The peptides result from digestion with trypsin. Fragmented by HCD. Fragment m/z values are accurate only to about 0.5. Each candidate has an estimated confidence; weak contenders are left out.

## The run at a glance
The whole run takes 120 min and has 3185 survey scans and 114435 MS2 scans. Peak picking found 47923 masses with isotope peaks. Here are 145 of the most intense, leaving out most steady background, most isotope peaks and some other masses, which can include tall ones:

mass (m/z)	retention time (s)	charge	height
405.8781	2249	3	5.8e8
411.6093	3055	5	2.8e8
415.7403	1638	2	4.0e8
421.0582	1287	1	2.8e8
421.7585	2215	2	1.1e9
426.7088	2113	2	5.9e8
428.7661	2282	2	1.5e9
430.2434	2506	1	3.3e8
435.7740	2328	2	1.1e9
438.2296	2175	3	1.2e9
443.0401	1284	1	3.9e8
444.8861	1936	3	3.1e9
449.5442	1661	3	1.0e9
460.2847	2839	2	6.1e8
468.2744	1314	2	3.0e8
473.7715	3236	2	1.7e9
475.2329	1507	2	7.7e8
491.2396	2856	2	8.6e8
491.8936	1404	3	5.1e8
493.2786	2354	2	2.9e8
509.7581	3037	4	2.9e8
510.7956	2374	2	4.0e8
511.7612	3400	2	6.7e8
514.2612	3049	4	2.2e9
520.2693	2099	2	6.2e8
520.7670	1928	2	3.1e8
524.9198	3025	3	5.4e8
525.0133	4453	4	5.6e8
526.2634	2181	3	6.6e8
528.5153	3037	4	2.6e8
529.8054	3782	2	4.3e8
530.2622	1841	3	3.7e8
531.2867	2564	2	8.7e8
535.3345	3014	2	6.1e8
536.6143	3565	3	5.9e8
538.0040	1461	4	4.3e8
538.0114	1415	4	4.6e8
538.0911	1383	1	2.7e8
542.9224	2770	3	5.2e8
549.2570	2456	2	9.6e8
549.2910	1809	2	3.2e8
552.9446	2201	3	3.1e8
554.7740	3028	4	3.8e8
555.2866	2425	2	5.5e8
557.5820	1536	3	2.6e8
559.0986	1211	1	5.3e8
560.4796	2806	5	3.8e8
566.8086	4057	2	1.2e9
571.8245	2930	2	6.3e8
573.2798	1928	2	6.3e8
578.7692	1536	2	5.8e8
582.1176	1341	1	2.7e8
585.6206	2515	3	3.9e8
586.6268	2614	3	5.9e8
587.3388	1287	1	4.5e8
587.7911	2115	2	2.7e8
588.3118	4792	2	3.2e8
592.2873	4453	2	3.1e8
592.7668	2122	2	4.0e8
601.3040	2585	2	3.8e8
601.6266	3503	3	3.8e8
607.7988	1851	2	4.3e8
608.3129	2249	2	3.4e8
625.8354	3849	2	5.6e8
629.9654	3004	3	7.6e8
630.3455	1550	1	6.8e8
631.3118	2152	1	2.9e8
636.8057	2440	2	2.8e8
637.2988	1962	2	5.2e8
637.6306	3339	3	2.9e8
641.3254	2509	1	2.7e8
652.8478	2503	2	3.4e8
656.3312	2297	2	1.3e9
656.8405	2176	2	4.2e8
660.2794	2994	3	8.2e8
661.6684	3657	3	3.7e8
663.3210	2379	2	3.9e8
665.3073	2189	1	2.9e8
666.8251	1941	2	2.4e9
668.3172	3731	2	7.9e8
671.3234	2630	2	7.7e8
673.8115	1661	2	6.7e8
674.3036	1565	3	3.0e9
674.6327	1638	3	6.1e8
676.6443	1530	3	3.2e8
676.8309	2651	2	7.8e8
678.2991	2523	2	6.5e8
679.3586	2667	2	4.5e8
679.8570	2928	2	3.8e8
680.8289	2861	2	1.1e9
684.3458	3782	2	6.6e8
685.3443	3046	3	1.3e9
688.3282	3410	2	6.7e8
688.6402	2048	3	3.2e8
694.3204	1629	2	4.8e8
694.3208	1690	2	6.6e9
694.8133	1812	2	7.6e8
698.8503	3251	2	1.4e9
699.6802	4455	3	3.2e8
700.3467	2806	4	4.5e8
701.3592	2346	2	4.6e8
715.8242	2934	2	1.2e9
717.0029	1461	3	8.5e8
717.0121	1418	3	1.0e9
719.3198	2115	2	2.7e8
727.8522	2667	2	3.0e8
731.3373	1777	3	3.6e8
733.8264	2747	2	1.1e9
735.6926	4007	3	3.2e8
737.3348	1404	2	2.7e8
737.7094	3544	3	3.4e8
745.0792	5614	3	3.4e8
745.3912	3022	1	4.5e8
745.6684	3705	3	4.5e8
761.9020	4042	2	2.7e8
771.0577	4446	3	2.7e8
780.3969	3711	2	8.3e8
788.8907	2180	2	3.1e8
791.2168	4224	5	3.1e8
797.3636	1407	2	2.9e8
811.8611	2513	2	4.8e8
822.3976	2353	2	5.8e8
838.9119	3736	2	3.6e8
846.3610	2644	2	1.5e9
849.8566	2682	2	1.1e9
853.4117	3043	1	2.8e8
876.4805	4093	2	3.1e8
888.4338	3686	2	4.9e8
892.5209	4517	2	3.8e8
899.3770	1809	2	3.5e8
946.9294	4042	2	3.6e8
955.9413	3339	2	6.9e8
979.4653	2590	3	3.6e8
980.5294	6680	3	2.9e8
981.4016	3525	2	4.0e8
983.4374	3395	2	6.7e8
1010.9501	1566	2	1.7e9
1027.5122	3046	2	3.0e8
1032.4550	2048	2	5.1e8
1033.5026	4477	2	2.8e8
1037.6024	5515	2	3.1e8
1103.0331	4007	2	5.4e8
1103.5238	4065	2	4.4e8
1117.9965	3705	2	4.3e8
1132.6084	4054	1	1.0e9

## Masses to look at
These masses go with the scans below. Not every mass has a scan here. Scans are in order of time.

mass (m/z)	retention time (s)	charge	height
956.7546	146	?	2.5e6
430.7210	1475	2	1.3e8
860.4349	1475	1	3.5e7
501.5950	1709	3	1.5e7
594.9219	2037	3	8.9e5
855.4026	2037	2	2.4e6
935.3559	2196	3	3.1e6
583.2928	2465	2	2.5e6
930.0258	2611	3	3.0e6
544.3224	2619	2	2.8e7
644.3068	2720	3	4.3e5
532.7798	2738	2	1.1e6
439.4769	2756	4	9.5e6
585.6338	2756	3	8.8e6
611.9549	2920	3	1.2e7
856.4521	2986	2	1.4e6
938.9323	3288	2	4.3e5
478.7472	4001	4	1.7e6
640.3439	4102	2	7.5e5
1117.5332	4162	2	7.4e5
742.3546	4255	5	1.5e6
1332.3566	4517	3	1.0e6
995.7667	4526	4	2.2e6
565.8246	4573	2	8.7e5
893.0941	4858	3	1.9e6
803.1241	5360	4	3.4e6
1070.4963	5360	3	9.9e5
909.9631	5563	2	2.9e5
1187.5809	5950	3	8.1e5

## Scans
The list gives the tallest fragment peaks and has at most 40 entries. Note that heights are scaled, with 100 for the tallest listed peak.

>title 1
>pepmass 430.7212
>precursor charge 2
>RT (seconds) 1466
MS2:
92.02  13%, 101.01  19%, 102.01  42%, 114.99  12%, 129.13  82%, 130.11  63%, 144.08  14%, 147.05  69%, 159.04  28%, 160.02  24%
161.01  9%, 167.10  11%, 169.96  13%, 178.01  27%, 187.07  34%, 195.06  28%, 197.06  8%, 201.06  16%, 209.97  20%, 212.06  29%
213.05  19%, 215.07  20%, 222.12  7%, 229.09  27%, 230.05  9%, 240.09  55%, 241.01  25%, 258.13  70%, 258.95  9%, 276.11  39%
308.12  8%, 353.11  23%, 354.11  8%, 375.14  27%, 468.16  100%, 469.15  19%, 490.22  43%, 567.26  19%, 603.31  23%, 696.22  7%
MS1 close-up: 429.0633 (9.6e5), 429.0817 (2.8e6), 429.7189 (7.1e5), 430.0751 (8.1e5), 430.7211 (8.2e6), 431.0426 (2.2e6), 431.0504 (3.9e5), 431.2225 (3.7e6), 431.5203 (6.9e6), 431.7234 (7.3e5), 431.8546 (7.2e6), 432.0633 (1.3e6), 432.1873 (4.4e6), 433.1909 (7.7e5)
Proposed sequence: QELDVEK
Conf.: 99%
Fragment annotation: 101.01 -> a1; 129.13 -> y1-H2O; 147.05 -> y1; 240.09 -> b2-H2O; 258.13 -> b2; 276.11 -> y2; 353.11 -> b3-H2O; 375.14 -> y3; 468.16 -> b4-H2O; 490.22 -> y4; 567.26 -> b5-H2O; 603.31 -> y5; 696.22 -> b6-H2O

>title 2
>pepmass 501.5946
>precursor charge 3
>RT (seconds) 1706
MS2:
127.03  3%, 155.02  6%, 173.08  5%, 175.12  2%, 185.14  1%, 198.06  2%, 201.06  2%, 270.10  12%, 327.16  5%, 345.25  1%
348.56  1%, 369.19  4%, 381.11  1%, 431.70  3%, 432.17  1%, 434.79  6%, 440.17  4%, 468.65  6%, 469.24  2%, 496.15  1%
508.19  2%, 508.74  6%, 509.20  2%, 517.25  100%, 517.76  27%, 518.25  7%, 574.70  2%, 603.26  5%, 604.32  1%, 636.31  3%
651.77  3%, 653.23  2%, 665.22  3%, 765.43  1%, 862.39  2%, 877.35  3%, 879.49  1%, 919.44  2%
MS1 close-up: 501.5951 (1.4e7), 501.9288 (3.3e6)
Proposed sequence: LSPGDPGPEGARPPR
Conf.: 99%
Fragment annotation: 173.08 -> a2; 175.12 -> y1; 270.10 -> a3; 369.19 -> y3; 440.17 -> y8(2+); 468.65 -> y9(2+); 517.25 -> y10(2+); 603.26 -> y12(2+); 636.31 -> y6-NH3; 651.77 -> y13(2+); 879.49 -> y8; 919.44 -> y9-NH3

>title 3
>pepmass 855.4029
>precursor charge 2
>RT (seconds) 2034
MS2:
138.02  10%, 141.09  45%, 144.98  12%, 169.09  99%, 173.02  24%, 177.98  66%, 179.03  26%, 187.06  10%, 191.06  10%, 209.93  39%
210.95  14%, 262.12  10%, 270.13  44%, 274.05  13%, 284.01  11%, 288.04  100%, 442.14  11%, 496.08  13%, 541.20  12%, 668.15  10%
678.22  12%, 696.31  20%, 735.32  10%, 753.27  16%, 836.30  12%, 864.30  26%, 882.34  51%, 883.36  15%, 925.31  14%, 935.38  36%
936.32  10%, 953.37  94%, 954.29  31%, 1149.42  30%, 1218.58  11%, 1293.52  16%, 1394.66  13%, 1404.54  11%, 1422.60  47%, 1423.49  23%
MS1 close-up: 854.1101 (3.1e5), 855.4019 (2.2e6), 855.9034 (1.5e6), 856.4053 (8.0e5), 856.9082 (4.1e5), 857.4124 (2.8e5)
Proposed sequence: ESGALTHGEAPVSGEPAT
Conf.: 99%
Fragment annotation: 173.02 -> y2-H2O; 191.06 -> y2; 270.13 -> y3-H2O; 274.05 -> b3; 288.04 -> y3; 541.20 -> b6-H2O; 678.22 -> b7-H2O; 696.31 -> b7; 735.32 -> b8-H2O; 753.27 -> b8; 864.30 -> b9-H2O; 882.34 -> b9; 883.36 -> b9 isotope; 935.38 -> b10-H2O; 936.32 -> b10-H2O isotope; 953.37 -> b10; 954.29 -> b10 isotope; 1149.42 -> b12; 1218.58 -> b13-H2O; 1293.52 -> b14; 1404.54 -> b15-H2O; 1422.60 -> b15; 1423.49 -> b15 isotope

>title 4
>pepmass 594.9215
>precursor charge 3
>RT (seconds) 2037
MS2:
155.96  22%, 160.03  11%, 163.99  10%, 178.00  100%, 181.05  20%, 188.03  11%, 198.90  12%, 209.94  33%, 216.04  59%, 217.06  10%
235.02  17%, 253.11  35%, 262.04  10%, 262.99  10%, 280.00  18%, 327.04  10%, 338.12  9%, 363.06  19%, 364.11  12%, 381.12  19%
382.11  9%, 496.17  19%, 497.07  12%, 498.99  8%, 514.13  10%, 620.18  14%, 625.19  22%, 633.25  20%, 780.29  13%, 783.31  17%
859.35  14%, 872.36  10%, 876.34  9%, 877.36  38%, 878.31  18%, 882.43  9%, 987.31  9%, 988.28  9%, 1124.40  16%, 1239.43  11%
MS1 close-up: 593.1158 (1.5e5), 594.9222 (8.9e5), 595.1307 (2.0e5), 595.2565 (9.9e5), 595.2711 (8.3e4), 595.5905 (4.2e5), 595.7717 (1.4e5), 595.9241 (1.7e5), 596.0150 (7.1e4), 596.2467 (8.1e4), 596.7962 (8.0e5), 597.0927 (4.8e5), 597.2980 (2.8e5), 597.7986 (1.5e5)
Proposed sequence: SQTNLDSC[+57.0215]PFHDQPH
Conf.: 99%
Fragment annotation: 155.96 -> y1; 188.03 -> a2; 216.04 -> b2; 235.02 -> y2-H2O; 253.11 -> y2; 363.06 -> y3-H2O; 381.12 -> y3; 496.17 -> y4; 620.18 -> y10(2+); 633.25 -> y5; 780.29 -> y6; 859.35 -> y7-H2O; 877.36 -> y7; 878.31 -> y7 isotope; 1124.40 -> y9; 1239.43 -> y10

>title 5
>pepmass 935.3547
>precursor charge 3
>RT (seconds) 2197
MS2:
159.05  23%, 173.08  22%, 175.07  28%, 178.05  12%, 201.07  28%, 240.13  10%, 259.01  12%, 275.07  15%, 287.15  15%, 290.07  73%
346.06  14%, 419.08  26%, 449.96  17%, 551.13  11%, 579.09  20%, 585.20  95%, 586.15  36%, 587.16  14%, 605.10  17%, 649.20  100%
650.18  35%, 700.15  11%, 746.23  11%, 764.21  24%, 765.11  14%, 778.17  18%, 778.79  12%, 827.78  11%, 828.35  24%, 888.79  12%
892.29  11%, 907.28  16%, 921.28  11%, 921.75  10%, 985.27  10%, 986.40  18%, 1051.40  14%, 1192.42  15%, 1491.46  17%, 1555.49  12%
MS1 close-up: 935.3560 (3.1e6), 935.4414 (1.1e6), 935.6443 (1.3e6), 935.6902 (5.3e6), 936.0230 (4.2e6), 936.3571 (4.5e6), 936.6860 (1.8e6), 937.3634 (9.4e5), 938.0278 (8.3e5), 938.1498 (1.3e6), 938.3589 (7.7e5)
Proposed sequence: VTGQC[+57.0215]C[+57.0215]EEWVC[+57.0215]DDDSAKDPM[+15.9949]DDR
Conf.: 90%
Fragment annotation: 159.05 -> imm(W); 173.08 -> a2; 175.07 -> y1; 201.07 -> b2; 240.13 -> b3-H2O; 290.07 -> y2; 649.20 -> y5; 650.18 -> y5 isotope; 746.23 -> y6-H2O; 764.21 -> y6; 765.11 -> y6 isotope; 778.17 -> y13(2+); 827.78 -> y14(2+); 892.29 -> y7; 921.75 -> b15(2+); 985.27 -> y16(2+); 1555.49 -> y13

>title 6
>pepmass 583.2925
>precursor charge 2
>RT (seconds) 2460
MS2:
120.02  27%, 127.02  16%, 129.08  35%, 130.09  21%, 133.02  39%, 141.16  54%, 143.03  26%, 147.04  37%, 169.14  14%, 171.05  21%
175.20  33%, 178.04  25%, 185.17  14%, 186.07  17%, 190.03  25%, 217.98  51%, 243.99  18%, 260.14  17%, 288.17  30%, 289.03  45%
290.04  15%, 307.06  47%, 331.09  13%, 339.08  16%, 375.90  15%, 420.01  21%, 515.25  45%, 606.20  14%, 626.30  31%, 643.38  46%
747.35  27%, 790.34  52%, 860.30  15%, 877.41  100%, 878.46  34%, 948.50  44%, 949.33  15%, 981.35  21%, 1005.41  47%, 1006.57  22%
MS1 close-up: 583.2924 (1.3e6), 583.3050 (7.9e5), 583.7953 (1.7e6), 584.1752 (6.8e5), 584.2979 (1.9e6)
Proposed sequence: C[+57.0215]GASFQQVIR
Conf.: 99%
Fragment annotation: 120.02 -> imm(F); 133.02 -> a1; 175.20 -> y1; 190.03 -> a2; 217.98 -> b2; 288.17 -> y2; 289.03 -> b3; 515.25 -> y4; 643.38 -> y5; 790.34 -> y6; 860.30 -> b8-H2O; 877.41 -> y7; 878.46 -> y7 isotope; 948.50 -> y8; 949.33 -> y8 isotope; 1005.41 -> y9; 1006.57 -> y9 isotope

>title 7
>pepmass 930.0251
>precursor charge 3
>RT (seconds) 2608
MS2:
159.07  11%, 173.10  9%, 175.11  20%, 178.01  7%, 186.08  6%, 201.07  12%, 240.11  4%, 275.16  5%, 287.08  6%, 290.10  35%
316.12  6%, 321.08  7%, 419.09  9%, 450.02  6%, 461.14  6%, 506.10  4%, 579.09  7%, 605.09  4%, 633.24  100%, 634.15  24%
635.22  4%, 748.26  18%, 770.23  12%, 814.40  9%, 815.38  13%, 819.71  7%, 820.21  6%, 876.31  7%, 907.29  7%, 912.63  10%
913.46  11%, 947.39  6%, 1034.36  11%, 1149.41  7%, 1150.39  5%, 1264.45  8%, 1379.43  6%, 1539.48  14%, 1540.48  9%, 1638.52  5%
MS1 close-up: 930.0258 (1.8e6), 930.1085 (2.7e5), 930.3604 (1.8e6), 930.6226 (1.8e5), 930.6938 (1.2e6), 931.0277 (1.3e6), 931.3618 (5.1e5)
Compared with scan 5, this peptide measures about 15.99 Da lighter. Recurring here: scan 5's b2, y1 and y2. Moved by the same mass, divided by the ion's charge: scan 5's y5 to 633.24, y6 to 748.26, y7 to 876.31, y13 to 1539.48, y13(2+) to 770.23.
Proposed sequence: VTGQC[+57.0215]C[+57.0215]EEWVC[+57.0215]DDDSAKDPMDDR
Conf.: 99%
Fragment annotation: 159.07 -> imm(W); 173.10 -> a2; 175.11 -> y1; 201.07 -> b2; 240.11 -> b3-H2O; 290.10 -> y2; 633.24 -> y5; 634.15 -> y5 isotope; 748.26 -> y6; 770.23 -> y13(2+); 819.71 -> y14(2+); 876.31 -> y7; 912.63 -> y15(2+) or b15-H2O(2+); 947.39 -> y8; 1034.36 -> y9; 1149.41 -> y10; 1150.39 -> b9; 1264.45 -> y11; 1379.43 -> y12; 1539.48 -> y13; 1540.48 -> y13 isotope; 1638.52 -> y14

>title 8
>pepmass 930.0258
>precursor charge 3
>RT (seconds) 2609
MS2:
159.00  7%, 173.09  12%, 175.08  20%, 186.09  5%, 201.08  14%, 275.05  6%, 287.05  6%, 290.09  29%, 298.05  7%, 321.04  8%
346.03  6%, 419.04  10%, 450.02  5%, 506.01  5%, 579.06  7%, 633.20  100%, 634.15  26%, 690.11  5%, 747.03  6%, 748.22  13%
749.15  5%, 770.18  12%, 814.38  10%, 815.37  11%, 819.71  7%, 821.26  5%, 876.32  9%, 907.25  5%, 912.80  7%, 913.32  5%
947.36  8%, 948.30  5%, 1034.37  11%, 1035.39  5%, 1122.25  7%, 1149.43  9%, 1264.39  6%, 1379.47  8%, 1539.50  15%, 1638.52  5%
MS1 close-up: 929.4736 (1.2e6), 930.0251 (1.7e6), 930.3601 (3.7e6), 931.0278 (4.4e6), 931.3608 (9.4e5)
The same precursor as scan 7 and at about the same time. The peaks in common include that scan's y9, y10, y11, y12, y13, y13(2+), y14 and y14(2+).
Proposed sequence: VTGQC[+57.0215]C[+57.0215]EEWVC[+57.0215]DDDSAKDPMDDR
Conf.: 99%
Fragment annotation: 159.00 -> imm(W); 173.09 -> a2; 175.08 -> y1; 201.08 -> b2; 290.09 -> y2; 633.20 -> y5; 634.15 -> y5 isotope; 690.11 -> y12(2+); 748.22 -> y6; 749.15 -> y6 isotope; 770.18 -> y13(2+); 819.71 -> y14(2+); 876.32 -> y7; 913.32 -> y15(2+); 947.36 -> y8; 948.30 -> y8 isotope; 1034.37 -> y9; 1035.39 -> y9 isotope; 1149.43 -> y10; 1264.39 -> y11; 1379.47 -> y12; 1539.50 -> y13; 1638.52 -> y14

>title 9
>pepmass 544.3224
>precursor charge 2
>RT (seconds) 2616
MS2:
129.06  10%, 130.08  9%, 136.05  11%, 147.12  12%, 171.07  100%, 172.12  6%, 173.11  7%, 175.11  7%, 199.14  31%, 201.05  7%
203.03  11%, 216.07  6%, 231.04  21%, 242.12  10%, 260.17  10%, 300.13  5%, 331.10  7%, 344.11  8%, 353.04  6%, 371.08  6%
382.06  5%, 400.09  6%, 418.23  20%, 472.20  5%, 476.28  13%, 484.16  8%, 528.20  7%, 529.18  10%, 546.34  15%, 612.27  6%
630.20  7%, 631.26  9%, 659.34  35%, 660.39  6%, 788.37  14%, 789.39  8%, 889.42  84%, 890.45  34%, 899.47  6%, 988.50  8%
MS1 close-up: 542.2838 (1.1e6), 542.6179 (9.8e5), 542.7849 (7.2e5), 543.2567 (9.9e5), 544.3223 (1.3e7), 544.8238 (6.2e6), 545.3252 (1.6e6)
Proposed sequence: VVTELQSALK
Conf.: 99%
Fragment annotation: 129.06 -> y1-H2O; 147.12 -> y1; 171.07 -> a2; 199.14 -> b2; 242.12 -> y2-H2O; 260.17 -> y2; 300.13 -> b3; 331.10 -> y3; 418.23 -> y4; 528.20 -> y5-H2O; 529.18 -> y5-NH3; 546.34 -> y5; 659.34 -> y6; 660.39 -> y6 isotope; 788.37 -> y7; 789.39 -> y7 isotope; 889.42 -> y8; 890.45 -> y8 isotope; 988.50 -> y9

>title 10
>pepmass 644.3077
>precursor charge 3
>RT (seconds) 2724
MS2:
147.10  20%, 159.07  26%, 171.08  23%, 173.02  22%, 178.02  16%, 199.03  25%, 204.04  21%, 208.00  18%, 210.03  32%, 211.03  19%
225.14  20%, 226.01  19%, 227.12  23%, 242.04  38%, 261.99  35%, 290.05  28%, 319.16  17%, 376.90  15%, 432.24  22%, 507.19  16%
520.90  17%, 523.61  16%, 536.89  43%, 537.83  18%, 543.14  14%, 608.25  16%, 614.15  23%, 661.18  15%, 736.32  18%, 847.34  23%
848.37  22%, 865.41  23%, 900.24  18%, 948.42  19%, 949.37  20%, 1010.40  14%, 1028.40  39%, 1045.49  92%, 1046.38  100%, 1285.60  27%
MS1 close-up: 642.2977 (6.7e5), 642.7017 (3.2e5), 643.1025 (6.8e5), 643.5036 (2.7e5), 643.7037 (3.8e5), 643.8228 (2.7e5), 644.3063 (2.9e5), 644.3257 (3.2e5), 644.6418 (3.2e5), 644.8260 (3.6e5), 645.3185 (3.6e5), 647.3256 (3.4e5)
Proposed sequence: GVC[+57.0215]ESISGIYEKTSTDGK
Conf.: 99%
Fragment annotation: 147.10 -> y1; 159.07 -> b3(2+); 204.04 -> y2; 319.16 -> y3; 507.19 -> y5; 608.25 -> y6; 736.32 -> y7; 847.34 -> y8-H2O; 865.41 -> y8; 1028.40 -> y9; 1285.60 -> y12

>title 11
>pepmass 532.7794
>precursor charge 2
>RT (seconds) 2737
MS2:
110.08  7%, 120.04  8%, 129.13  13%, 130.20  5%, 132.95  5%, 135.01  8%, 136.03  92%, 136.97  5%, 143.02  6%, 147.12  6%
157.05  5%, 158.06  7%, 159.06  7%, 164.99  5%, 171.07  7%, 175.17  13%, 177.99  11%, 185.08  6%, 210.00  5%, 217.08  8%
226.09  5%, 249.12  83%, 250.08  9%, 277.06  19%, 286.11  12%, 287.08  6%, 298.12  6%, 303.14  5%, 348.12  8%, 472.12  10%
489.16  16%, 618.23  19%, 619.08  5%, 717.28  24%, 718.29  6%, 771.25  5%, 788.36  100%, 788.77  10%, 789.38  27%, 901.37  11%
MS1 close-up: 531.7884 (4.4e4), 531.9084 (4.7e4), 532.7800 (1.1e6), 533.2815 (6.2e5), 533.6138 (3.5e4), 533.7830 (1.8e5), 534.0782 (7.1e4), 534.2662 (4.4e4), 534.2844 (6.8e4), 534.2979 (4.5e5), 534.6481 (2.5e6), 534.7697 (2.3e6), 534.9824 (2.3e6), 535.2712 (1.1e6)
Proposed sequence: YIAVEWQR
Conf.: 99%
Fragment annotation: 157.05 -> y1-H2O; 158.06 -> y1-NH3; 159.06 -> imm(W); 175.17 -> y1; 249.12 -> a2; 277.06 -> b2; 286.11 -> y2-NH3; 303.14 -> y2; 348.12 -> b3; 472.12 -> y3-NH3; 489.16 -> y3; 618.23 -> y4; 619.08 -> y4 isotope; 717.28 -> y5; 718.29 -> y5 isotope; 771.25 -> y6-NH3; 788.36 -> y6; 901.37 -> y7

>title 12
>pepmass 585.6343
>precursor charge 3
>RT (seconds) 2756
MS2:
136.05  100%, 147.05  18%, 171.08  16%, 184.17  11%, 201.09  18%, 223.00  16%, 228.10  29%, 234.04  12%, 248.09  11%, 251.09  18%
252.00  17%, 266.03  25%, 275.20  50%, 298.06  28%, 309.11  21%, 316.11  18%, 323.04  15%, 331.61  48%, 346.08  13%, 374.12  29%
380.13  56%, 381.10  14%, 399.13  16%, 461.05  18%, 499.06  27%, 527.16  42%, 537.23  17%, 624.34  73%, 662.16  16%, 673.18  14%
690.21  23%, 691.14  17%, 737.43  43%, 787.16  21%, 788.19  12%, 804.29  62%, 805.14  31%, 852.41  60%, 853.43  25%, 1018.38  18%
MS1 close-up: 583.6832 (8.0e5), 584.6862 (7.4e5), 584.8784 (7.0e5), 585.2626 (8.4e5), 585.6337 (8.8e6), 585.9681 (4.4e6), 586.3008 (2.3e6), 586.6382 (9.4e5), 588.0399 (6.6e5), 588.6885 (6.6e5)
Proposed sequence: AGHNFYNVDLSYVKK
Conf.: 99%
Fragment annotation: 136.05 -> imm(Y); 147.05 -> y1; 248.09 -> b3-H2O; 266.03 -> b3; 275.20 -> y2; 346.08 -> b6(2+); 374.12 -> y3; 380.13 -> b4; 381.10 -> b4 isotope; 527.16 -> b5; 537.23 -> y4; 624.34 -> y5; 673.18 -> b6-NH3; 690.21 -> b6; 737.43 -> y6; 804.29 -> b7; 805.14 -> b7 isotope; 852.41 -> y7; 853.43 -> y7 isotope; 1018.38 -> b9

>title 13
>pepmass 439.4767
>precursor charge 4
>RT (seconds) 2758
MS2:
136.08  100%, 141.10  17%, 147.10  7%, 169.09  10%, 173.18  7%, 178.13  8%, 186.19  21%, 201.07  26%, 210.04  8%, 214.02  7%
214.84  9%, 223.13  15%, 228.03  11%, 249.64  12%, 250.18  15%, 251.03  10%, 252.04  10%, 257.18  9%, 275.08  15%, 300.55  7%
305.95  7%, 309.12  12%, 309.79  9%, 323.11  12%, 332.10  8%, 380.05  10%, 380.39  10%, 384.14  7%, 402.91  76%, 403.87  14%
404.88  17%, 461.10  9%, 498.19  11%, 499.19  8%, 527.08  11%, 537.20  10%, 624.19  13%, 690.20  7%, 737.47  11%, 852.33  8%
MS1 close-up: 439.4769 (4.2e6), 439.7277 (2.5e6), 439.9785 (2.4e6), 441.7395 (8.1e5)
Same neutral mass as scan 12, in a different charge state and at about the same time. Shared peaks include that scan's b5, b6, y1, y2, y4, y5, y6 and y7.
Proposed sequence: AGHNFYNVDLSYVKK
Conf.: 99%
Fragment annotation: 136.08 -> imm(Y); 147.10 -> y1; 275.08 -> y2; 380.05 -> b4; 402.91 -> b7(2+); 527.08 -> b5; 537.20 -> y4; 624.19 -> y5; 690.20 -> b6; 737.47 -> y6; 852.33 -> y7

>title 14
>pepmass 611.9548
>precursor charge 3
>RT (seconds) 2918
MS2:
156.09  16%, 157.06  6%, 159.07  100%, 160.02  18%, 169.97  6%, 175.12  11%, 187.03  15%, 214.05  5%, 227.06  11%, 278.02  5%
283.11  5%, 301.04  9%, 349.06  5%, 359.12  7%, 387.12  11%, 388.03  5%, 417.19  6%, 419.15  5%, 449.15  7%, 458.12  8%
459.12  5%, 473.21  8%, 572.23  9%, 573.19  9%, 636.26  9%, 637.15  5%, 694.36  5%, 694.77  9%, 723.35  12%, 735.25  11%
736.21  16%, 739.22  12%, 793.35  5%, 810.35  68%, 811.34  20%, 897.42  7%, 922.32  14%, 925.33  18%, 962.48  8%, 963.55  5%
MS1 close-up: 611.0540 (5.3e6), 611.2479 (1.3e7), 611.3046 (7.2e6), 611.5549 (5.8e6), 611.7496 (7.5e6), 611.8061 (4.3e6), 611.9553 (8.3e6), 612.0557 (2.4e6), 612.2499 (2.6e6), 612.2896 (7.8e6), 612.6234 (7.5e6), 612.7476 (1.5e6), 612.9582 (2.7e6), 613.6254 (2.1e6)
Proposed sequence: GSVDHENWVSSYNALR
Conf.: 99%
Fragment annotation: 159.07 -> imm(W); 175.12 -> y1; 227.06 -> b3-NH3; 473.21 -> y4; 636.26 -> y5; 637.15 -> y5 isotope; 723.35 -> y6; 739.22 -> b7; 793.35 -> y7-NH3; 810.35 -> y7; 811.34 -> y7 isotope; 925.33 -> b8

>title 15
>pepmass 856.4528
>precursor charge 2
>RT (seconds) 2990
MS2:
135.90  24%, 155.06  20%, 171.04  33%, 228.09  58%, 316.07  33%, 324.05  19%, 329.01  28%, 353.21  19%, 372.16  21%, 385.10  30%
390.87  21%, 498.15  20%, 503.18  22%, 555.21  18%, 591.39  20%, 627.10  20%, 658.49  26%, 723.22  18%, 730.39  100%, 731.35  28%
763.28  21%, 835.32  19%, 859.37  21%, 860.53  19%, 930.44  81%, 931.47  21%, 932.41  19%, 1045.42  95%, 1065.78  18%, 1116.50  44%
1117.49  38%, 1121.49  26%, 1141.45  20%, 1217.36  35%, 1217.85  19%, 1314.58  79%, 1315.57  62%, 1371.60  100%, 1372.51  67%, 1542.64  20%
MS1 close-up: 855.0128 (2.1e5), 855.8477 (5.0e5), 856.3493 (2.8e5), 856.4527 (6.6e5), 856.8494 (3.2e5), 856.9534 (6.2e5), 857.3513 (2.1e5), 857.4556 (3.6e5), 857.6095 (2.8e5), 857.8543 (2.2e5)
Proposed sequence: VAGLGPTADAEGGLAGTVR
Conf.: 99%
Fragment annotation: 171.04 -> b2; 228.09 -> b3; 503.18 -> y5; 730.39 -> y8; 731.35 -> y8 isotope; 835.32 -> b10-H2O; 859.37 -> y9; 930.44 -> y10; 931.47 -> y10 isotope; 1045.42 -> y11; 1116.50 -> y12; 1117.49 -> y12 isotope; 1217.36 -> y13; 1314.58 -> y14; 1315.57 -> y14 isotope; 1371.60 -> y15; 1372.51 -> y15 isotope

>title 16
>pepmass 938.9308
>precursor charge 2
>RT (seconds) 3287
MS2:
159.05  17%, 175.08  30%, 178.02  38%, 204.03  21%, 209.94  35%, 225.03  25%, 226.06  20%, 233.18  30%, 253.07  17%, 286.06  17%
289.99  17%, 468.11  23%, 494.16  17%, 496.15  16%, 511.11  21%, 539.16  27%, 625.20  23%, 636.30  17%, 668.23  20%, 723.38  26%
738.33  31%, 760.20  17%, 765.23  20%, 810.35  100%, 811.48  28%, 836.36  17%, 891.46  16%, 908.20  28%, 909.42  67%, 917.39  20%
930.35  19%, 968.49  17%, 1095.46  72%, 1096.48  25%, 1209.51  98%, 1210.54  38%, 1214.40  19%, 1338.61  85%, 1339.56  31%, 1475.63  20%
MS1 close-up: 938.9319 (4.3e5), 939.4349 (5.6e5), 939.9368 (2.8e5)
Proposed sequence: [+43.0058]-GSVDHENWVSSYNALR
Conf.: 40%
Fragment annotation: 159.05 -> imm(W); 175.08 -> y1; 511.11 -> a5; 539.16 -> b5; 636.30 -> y5; 668.23 -> b6; 723.38 -> y6; 738.33 -> y12(2+); 765.23 -> b7-NH3; 810.35 -> y7; 811.48 -> y7 isotope; 836.36 -> y14-H2O(2+); 891.46 -> y8-H2O; 909.42 -> y8; 1095.46 -> y9; 1096.48 -> y9 isotope; 1209.51 -> y10; 1210.54 -> y10 isotope; 1338.61 -> y11; 1339.56 -> y11 isotope; 1475.63 -> y12

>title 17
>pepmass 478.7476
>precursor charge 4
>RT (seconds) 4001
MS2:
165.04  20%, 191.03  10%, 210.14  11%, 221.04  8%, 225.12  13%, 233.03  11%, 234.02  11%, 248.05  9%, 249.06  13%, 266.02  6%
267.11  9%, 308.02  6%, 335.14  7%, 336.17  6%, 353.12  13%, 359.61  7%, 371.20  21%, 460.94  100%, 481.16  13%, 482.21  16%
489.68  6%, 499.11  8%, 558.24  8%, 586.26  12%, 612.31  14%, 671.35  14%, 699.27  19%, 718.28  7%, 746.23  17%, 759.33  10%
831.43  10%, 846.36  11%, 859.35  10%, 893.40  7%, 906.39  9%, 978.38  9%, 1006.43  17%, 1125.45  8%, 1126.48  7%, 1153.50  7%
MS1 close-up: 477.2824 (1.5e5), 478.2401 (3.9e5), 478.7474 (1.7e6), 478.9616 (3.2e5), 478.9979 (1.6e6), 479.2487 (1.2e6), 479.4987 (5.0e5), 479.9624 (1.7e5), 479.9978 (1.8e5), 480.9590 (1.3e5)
Proposed sequence: FC[+57.0215]ANRPFLFFIQHSK
Conf.: 99%
Fragment annotation: 234.02 -> y2; 308.02 -> b2; 353.12 -> y3-H2O; 371.20 -> y3; 481.16 -> y4-H2O; 482.21 -> y4-NH3; 499.11 -> y4; 612.31 -> y5; 718.28 -> a6; 746.23 -> b6; 759.33 -> y6; 893.40 -> b7; 906.39 -> y7; 1006.43 -> b8; 1125.45 -> a9; 1153.50 -> b9

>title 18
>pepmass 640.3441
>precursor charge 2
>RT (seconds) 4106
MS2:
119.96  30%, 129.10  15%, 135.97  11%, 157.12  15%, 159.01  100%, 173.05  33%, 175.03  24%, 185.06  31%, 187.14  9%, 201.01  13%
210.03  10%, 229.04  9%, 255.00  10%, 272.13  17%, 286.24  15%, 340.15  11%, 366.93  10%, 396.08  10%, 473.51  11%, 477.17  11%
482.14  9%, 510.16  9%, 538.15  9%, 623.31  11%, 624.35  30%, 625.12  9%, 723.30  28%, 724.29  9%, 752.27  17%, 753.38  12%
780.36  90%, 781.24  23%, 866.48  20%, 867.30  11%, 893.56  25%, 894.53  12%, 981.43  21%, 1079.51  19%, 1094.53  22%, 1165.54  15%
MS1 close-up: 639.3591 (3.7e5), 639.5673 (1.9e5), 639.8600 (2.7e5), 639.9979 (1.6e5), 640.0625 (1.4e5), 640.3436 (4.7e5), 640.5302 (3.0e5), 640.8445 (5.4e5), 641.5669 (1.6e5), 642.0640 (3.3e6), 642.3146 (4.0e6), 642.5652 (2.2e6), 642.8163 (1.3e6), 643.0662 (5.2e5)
Proposed sequence: unidentified

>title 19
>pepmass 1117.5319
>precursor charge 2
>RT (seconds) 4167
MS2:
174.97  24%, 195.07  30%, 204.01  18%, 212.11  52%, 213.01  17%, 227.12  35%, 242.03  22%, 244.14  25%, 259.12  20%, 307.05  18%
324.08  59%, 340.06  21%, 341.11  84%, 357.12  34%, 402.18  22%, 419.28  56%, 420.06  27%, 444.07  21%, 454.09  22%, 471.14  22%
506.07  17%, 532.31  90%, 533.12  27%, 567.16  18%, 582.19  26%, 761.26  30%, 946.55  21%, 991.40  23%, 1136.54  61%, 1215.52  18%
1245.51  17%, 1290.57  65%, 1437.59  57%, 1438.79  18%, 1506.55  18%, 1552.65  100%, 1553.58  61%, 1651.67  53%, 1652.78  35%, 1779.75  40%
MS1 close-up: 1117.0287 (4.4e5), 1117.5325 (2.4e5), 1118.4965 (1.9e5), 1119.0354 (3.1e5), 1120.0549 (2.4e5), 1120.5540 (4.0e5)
Proposed sequence: no reliable match

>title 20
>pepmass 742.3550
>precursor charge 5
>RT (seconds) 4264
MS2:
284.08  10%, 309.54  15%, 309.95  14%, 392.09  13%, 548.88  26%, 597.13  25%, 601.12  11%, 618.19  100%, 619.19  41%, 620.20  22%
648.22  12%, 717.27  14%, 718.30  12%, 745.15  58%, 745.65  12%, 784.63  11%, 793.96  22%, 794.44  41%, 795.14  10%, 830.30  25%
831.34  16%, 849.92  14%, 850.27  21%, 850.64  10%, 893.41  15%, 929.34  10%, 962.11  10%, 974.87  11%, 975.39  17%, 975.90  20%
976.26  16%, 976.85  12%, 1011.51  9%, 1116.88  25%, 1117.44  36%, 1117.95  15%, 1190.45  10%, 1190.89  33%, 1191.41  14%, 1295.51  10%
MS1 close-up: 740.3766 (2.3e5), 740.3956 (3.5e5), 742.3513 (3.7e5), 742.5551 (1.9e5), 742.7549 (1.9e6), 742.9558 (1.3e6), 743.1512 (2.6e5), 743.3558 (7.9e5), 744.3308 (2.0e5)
Proposed sequence: GGNC[+57.0215]AHPHHQVVPFHC[+57.0215]LPGEFVSEALLVPEGC[+57.0215]R
Conf.: 90%
Fragment annotation: 309.54 -> y5(2+); 392.09 -> y3; 548.88 -> b10(2+); 597.13 -> b6; 601.12 -> y5-NH3; 618.19 -> y5; 619.19 -> y5 isotope; 648.22 -> b12(2+); 717.27 -> y6; 793.96 -> b21(3+); 830.30 -> y7; 975.39 -> b17(2+); 1116.88 -> b20(2+); 1190.45 -> b21(2+)

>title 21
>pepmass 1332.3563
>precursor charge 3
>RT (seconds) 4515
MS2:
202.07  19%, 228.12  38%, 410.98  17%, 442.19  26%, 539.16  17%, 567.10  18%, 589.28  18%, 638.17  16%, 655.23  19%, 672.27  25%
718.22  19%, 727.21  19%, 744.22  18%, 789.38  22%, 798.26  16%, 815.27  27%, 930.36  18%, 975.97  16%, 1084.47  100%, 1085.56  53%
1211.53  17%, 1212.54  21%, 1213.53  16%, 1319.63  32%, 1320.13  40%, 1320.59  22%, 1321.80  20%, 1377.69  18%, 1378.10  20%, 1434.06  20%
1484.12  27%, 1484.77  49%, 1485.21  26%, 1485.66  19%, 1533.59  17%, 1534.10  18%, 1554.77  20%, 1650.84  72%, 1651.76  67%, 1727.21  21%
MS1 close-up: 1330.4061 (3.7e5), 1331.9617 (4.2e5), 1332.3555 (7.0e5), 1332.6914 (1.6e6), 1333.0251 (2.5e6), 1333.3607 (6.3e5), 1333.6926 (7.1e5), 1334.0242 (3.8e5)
Proposed sequence: no peptide assigned

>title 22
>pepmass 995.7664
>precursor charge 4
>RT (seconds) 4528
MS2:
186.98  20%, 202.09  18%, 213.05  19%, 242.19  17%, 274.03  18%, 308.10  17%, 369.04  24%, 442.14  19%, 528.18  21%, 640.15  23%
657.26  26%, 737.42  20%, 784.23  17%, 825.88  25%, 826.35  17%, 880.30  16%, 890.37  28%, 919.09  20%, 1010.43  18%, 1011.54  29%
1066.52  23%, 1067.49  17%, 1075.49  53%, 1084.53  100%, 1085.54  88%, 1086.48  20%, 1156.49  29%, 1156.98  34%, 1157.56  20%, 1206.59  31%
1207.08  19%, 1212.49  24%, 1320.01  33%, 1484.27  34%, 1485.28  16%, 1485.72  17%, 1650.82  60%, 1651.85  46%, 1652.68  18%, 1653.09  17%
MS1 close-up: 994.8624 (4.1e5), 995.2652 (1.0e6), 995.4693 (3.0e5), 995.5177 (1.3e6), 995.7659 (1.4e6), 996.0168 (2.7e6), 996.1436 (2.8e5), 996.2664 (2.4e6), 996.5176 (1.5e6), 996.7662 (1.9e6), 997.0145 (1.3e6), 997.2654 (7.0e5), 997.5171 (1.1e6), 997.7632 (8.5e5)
Proposed sequence: [+27.9949]-AISNNEADAVTLDGGLVYEAGLKPNNLKPVVAEFHGTK
Conf.: 35%
Fragment annotation: 213.05 -> b2; 442.14 -> y4; 528.18 -> b5; 640.15 -> b6-NH3; 657.26 -> b6; 825.88 -> y15(2+); 880.30 -> y25(3+); 1010.43 -> y19(2+); 1075.49 -> y20(2+); 1084.53 -> y10; 1156.49 -> y21(2+) or b23-H2O(2+); 1206.59 -> y22(2+); 1212.49 -> y11; 1320.01 -> y25(2+); 1484.27 -> y28(2+); 1650.82 -> y15; 1651.85 -> y15 isotope

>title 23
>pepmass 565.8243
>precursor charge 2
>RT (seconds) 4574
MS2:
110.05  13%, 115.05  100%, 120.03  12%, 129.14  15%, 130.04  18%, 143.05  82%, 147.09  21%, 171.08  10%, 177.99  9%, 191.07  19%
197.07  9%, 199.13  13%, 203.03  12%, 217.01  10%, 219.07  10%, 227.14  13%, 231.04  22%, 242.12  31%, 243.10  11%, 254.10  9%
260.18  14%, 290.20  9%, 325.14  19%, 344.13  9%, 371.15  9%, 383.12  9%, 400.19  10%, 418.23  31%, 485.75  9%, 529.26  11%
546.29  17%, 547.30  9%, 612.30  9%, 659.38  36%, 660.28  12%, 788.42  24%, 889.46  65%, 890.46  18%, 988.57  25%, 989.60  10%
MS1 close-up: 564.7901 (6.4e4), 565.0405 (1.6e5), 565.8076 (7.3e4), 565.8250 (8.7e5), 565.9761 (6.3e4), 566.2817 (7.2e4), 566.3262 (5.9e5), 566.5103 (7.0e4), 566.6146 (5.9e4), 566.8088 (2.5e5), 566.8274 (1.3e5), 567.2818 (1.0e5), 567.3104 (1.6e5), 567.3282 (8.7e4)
Compared with scan 9, this peptide measures about 43.00 Da heavier. Shared peaks include scan 9's y1, y2, y4, y5, y6, y7, y8 and y9. Moved by the same mass: scan 9's b2 to 242.12.
Proposed sequence: [+43.0058]-VVTELQSALK
Conf.: 85%
Fragment annotation: 115.05 -> a1; 129.14 -> y1-H2O; 130.04 -> y1-NH3; 143.05 -> b1; 147.09 -> y1; 242.12 -> b2; 260.18 -> y2; 325.14 -> b3-H2O; 400.19 -> y4-H2O; 418.23 -> y4; 529.26 -> y5-NH3; 546.29 -> y5; 659.38 -> y6; 660.28 -> y6 isotope; 788.42 -> y7; 889.46 -> y8; 890.46 -> y8 isotope; 988.57 -> y9; 989.60 -> y9 isotope

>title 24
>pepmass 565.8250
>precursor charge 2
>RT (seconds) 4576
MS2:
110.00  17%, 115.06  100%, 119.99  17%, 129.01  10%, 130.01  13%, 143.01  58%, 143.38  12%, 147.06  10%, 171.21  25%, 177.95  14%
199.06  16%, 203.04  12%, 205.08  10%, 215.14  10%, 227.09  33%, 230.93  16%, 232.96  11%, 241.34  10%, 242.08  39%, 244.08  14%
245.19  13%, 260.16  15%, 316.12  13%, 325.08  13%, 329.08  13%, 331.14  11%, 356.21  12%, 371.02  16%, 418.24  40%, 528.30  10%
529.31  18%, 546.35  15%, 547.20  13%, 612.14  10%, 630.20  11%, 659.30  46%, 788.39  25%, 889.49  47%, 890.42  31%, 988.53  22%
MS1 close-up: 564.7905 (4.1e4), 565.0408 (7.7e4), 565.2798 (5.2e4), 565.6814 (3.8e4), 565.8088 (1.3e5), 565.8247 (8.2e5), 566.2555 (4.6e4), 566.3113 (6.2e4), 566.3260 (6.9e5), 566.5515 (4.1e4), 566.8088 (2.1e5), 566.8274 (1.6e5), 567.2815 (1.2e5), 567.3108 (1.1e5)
The same precursor as scan 23 and at about the same time. Shared peaks include scan 23's y1, y2, y4, y5, y6, y7, y8 and y9.
Proposed sequence: [+43.0058]-VVTELQSALK
Conf.: 85%
Fragment annotation: 115.06 -> a1; 129.01 -> y1-H2O; 130.01 -> y1-NH3; 143.01 -> b1; 147.06 -> y1; 242.08 -> b2; 260.16 -> y2; 325.08 -> b3-H2O; 331.14 -> y3; 418.24 -> y4; 528.30 -> y5-H2O; 529.31 -> y5-NH3; 546.35 -> y5; 659.30 -> y6; 788.39 -> y7; 889.49 -> y8; 890.42 -> y8 isotope; 988.53 -> y9

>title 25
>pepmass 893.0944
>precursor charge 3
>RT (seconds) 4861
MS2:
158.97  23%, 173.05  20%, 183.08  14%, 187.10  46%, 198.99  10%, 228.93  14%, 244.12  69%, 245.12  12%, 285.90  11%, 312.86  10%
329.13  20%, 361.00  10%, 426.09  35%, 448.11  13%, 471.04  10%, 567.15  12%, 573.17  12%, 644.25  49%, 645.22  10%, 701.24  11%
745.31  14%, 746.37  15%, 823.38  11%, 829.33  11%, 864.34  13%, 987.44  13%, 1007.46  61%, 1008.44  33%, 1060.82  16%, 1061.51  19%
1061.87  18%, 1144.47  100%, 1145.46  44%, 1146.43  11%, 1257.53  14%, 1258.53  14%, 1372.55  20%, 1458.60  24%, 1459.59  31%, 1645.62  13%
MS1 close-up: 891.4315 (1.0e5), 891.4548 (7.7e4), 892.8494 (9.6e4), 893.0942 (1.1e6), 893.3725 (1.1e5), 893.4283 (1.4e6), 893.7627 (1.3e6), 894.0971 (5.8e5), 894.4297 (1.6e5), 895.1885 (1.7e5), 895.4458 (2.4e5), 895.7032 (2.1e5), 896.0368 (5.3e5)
Proposed sequence: DAGLSIFNNTWSNIHDFTPVSGER
Conf.: 99%
Fragment annotation: 187.10 -> b2; 244.12 -> b3; 329.13 -> a4; 361.00 -> y3; 426.09 -> b5-H2O; 448.11 -> y4; 573.17 -> y10(2+); 644.25 -> y6; 645.22 -> y6 isotope; 745.31 -> y7; 823.38 -> y14(2+); 864.34 -> y15-H2O(2+); 987.44 -> y17(2+); 1007.46 -> y9; 1008.44 -> y9 isotope; 1060.82 -> y18(2+); 1144.47 -> y10; 1145.46 -> y10 isotope; 1257.53 -> y11; 1258.53 -> y11 isotope; 1458.60 -> y13

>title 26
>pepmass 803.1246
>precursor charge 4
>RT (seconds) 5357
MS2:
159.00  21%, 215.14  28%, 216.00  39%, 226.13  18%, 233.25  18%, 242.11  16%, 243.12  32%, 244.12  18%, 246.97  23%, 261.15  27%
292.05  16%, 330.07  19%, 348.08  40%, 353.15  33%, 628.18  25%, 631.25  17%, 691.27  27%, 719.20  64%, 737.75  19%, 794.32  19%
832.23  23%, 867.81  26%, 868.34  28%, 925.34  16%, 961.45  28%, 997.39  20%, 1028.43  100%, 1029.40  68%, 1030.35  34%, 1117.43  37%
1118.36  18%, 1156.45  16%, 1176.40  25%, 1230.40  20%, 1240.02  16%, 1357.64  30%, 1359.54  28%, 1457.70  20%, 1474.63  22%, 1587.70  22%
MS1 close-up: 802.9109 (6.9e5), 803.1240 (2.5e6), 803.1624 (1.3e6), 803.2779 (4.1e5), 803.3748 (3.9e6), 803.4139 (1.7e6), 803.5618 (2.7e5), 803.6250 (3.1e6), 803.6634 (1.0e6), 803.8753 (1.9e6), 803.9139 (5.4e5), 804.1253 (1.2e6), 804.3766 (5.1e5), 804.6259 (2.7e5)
Proposed sequence: KNSGDGC[+57.0215]LESQLSVFLDEIC[+57.0215]HETELSNK
Conf.: 99%
Fragment annotation: 215.14 -> a2; 226.13 -> b2-NH3; 243.12 -> b2; 261.15 -> y2; 330.07 -> b3; 348.08 -> y3; 691.27 -> y6; 719.20 -> b7; 737.75 -> y12(2+); 794.32 -> y13(2+); 832.23 -> b8; 867.81 -> y14(2+); 961.45 -> b9 or y16(2+); 1117.43 -> y9; 1118.36 -> y9 isotope; 1176.40 -> b11; 1230.40 -> y10; 1359.54 -> y11; 1457.70 -> b14-H2O or y12-NH3; 1474.63 -> y12; 1587.70 -> y13

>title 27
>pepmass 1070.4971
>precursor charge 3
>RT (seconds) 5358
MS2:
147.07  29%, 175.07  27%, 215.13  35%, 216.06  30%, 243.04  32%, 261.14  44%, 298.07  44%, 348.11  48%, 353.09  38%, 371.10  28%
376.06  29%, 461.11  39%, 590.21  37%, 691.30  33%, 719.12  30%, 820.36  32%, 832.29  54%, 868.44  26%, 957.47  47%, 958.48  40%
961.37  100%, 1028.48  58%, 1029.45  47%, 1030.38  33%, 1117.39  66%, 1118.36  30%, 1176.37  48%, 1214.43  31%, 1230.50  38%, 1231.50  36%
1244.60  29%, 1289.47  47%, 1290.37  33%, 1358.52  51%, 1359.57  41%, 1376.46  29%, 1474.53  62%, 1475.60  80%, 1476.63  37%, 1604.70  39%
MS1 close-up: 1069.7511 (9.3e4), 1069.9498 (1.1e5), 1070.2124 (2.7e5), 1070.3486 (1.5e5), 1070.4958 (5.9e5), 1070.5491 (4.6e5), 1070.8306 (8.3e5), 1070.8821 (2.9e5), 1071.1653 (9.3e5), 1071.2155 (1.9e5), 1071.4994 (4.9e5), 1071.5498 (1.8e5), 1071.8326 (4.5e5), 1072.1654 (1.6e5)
Same neutral mass as scan 26, at another charge and at about the same time. Recurring here: that scan's b11, y2, y3, y6, y9, y10, y11 and y12.
Proposed sequence: KNSGDGC[+57.0215]LESQLSVFLDEIC[+57.0215]HETELSNK
Conf.: 99%
Fragment annotation: 147.07 -> y1; 175.07 -> y3(2+); 215.13 -> a2; 243.04 -> b2; 261.14 -> y2; 348.11 -> y3; 461.11 -> y4; 590.21 -> y5; 691.30 -> y6; 719.12 -> b7; 820.36 -> y7; 832.29 -> b8; 957.47 -> y8; 961.37 -> b9; 1117.39 -> y9; 1118.36 -> y9 isotope; 1176.37 -> b11; 1230.50 -> y10; 1231.50 -> y10 isotope; 1289.47 -> b12; 1290.37 -> b12 isotope; 1358.52 -> b13-H2O; 1359.57 -> y11; 1376.46 -> b13; 1474.53 -> y12; 1475.60 -> b14 or b26(2+); 1604.70 -> b15-H2O

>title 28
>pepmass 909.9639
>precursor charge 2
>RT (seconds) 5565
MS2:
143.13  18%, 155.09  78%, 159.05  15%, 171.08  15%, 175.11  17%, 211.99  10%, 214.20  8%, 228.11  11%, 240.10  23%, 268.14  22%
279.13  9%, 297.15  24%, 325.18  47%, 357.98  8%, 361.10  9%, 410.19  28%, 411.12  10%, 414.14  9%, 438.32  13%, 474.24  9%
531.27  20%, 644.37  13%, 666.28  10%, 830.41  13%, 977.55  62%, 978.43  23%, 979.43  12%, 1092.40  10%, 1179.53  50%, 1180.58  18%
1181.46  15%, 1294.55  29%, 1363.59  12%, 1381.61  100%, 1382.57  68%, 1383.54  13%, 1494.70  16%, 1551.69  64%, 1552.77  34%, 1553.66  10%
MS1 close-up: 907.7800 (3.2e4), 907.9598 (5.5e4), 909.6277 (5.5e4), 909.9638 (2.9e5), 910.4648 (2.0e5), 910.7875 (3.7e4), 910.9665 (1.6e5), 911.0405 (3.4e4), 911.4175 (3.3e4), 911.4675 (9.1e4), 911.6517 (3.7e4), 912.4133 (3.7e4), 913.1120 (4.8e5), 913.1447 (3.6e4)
Proposed sequence: PGIGISDSDFWIGLWR
Conf.: 99%
Fragment annotation: 155.09 -> b2; 159.05 -> imm(W); 175.11 -> y1; 240.10 -> a3; 268.14 -> b3; 297.15 -> a4; 325.18 -> b4; 361.10 -> y2; 410.19 -> a5; 438.32 -> b5; 474.24 -> y3; 531.27 -> y4; 644.37 -> y5; 830.41 -> y6; 977.55 -> y7; 978.43 -> y7 isotope; 1092.40 -> y8; 1179.53 -> y9; 1180.58 -> y9 isotope; 1294.55 -> y10; 1363.59 -> y11-H2O; 1381.61 -> y11; 1382.57 -> y11 isotope; 1494.70 -> y12; 1551.69 -> y13; 1552.77 -> y13 isotope

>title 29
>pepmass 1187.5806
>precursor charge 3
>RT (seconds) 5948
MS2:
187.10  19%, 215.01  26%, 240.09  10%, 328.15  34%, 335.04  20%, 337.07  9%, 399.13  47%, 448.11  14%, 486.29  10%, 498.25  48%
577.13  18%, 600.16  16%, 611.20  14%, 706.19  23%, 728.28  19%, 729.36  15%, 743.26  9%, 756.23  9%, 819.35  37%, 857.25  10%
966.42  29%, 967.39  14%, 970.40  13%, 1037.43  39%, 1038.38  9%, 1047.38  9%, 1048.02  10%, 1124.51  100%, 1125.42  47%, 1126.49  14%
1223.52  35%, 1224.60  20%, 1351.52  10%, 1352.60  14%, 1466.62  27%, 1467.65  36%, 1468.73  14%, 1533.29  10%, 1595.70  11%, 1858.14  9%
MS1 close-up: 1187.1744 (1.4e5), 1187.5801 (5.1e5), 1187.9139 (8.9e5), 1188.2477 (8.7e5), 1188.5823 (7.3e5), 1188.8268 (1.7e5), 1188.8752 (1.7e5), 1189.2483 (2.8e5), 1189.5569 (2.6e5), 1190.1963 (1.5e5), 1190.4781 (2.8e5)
Proposed sequence: unidentified

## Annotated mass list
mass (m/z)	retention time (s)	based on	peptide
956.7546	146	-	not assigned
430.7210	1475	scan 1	QELDVEK
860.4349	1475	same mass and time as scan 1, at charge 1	QELDVEK
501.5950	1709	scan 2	LSPGDPGPEGARPPR
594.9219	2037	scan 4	SQTNLDSC[+57.0215]PFHDQPH
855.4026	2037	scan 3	ESGALTHGEAPVSGEPAT
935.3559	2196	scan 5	VTGQC[+57.0215]C[+57.0215]EEWVC[+57.0215]DDDSAKDPM[+15.9949]DDR
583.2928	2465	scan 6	C[+57.0215]GASFQQVIR
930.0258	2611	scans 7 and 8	VTGQC[+57.0215]C[+57.0215]EEWVC[+57.0215]DDDSAKDPMDDR
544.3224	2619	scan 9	VVTELQSALK
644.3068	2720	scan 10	GVC[+57.0215]ESISGIYEKTSTDGK
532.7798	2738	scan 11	YIAVEWQR
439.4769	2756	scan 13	AGHNFYNVDLSYVKK
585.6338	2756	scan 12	AGHNFYNVDLSYVKK
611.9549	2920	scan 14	GSVDHENWVSSYNALR
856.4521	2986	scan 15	VAGLGPTADAEGGLAGTVR
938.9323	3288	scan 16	[+43.0058]-GSVDHENWVSSYNALR (only a guess)
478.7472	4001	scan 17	FC[+57.0215]ANRPFLFFIQHSK
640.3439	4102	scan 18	not assigned
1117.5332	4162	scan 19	not assigned
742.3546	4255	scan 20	GGNC[+57.0215]AHPHHQVVPFHC[+57.0215]LPGEFVSEALLVPEGC[+57.0215]R
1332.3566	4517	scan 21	not assigned
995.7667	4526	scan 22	[+27.9949]-AISNNEADAVTLDGGLVYEAGLKPNNLKPVVAEFHGTK (only a guess)
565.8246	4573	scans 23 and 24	[+43.0058]-VVTELQSALK
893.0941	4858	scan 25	DAGLSIFNNTWSNIHDFTPVSGER
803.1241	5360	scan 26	KNSGDGC[+57.0215]LESQLSVFLDEIC[+57.0215]HETELSNK
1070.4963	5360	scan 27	KNSGDGC[+57.0215]LESQLSVFLDEIC[+57.0215]HETELSNK
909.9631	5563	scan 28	PGIGISDSDFWIGLWR
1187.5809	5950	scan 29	not assigned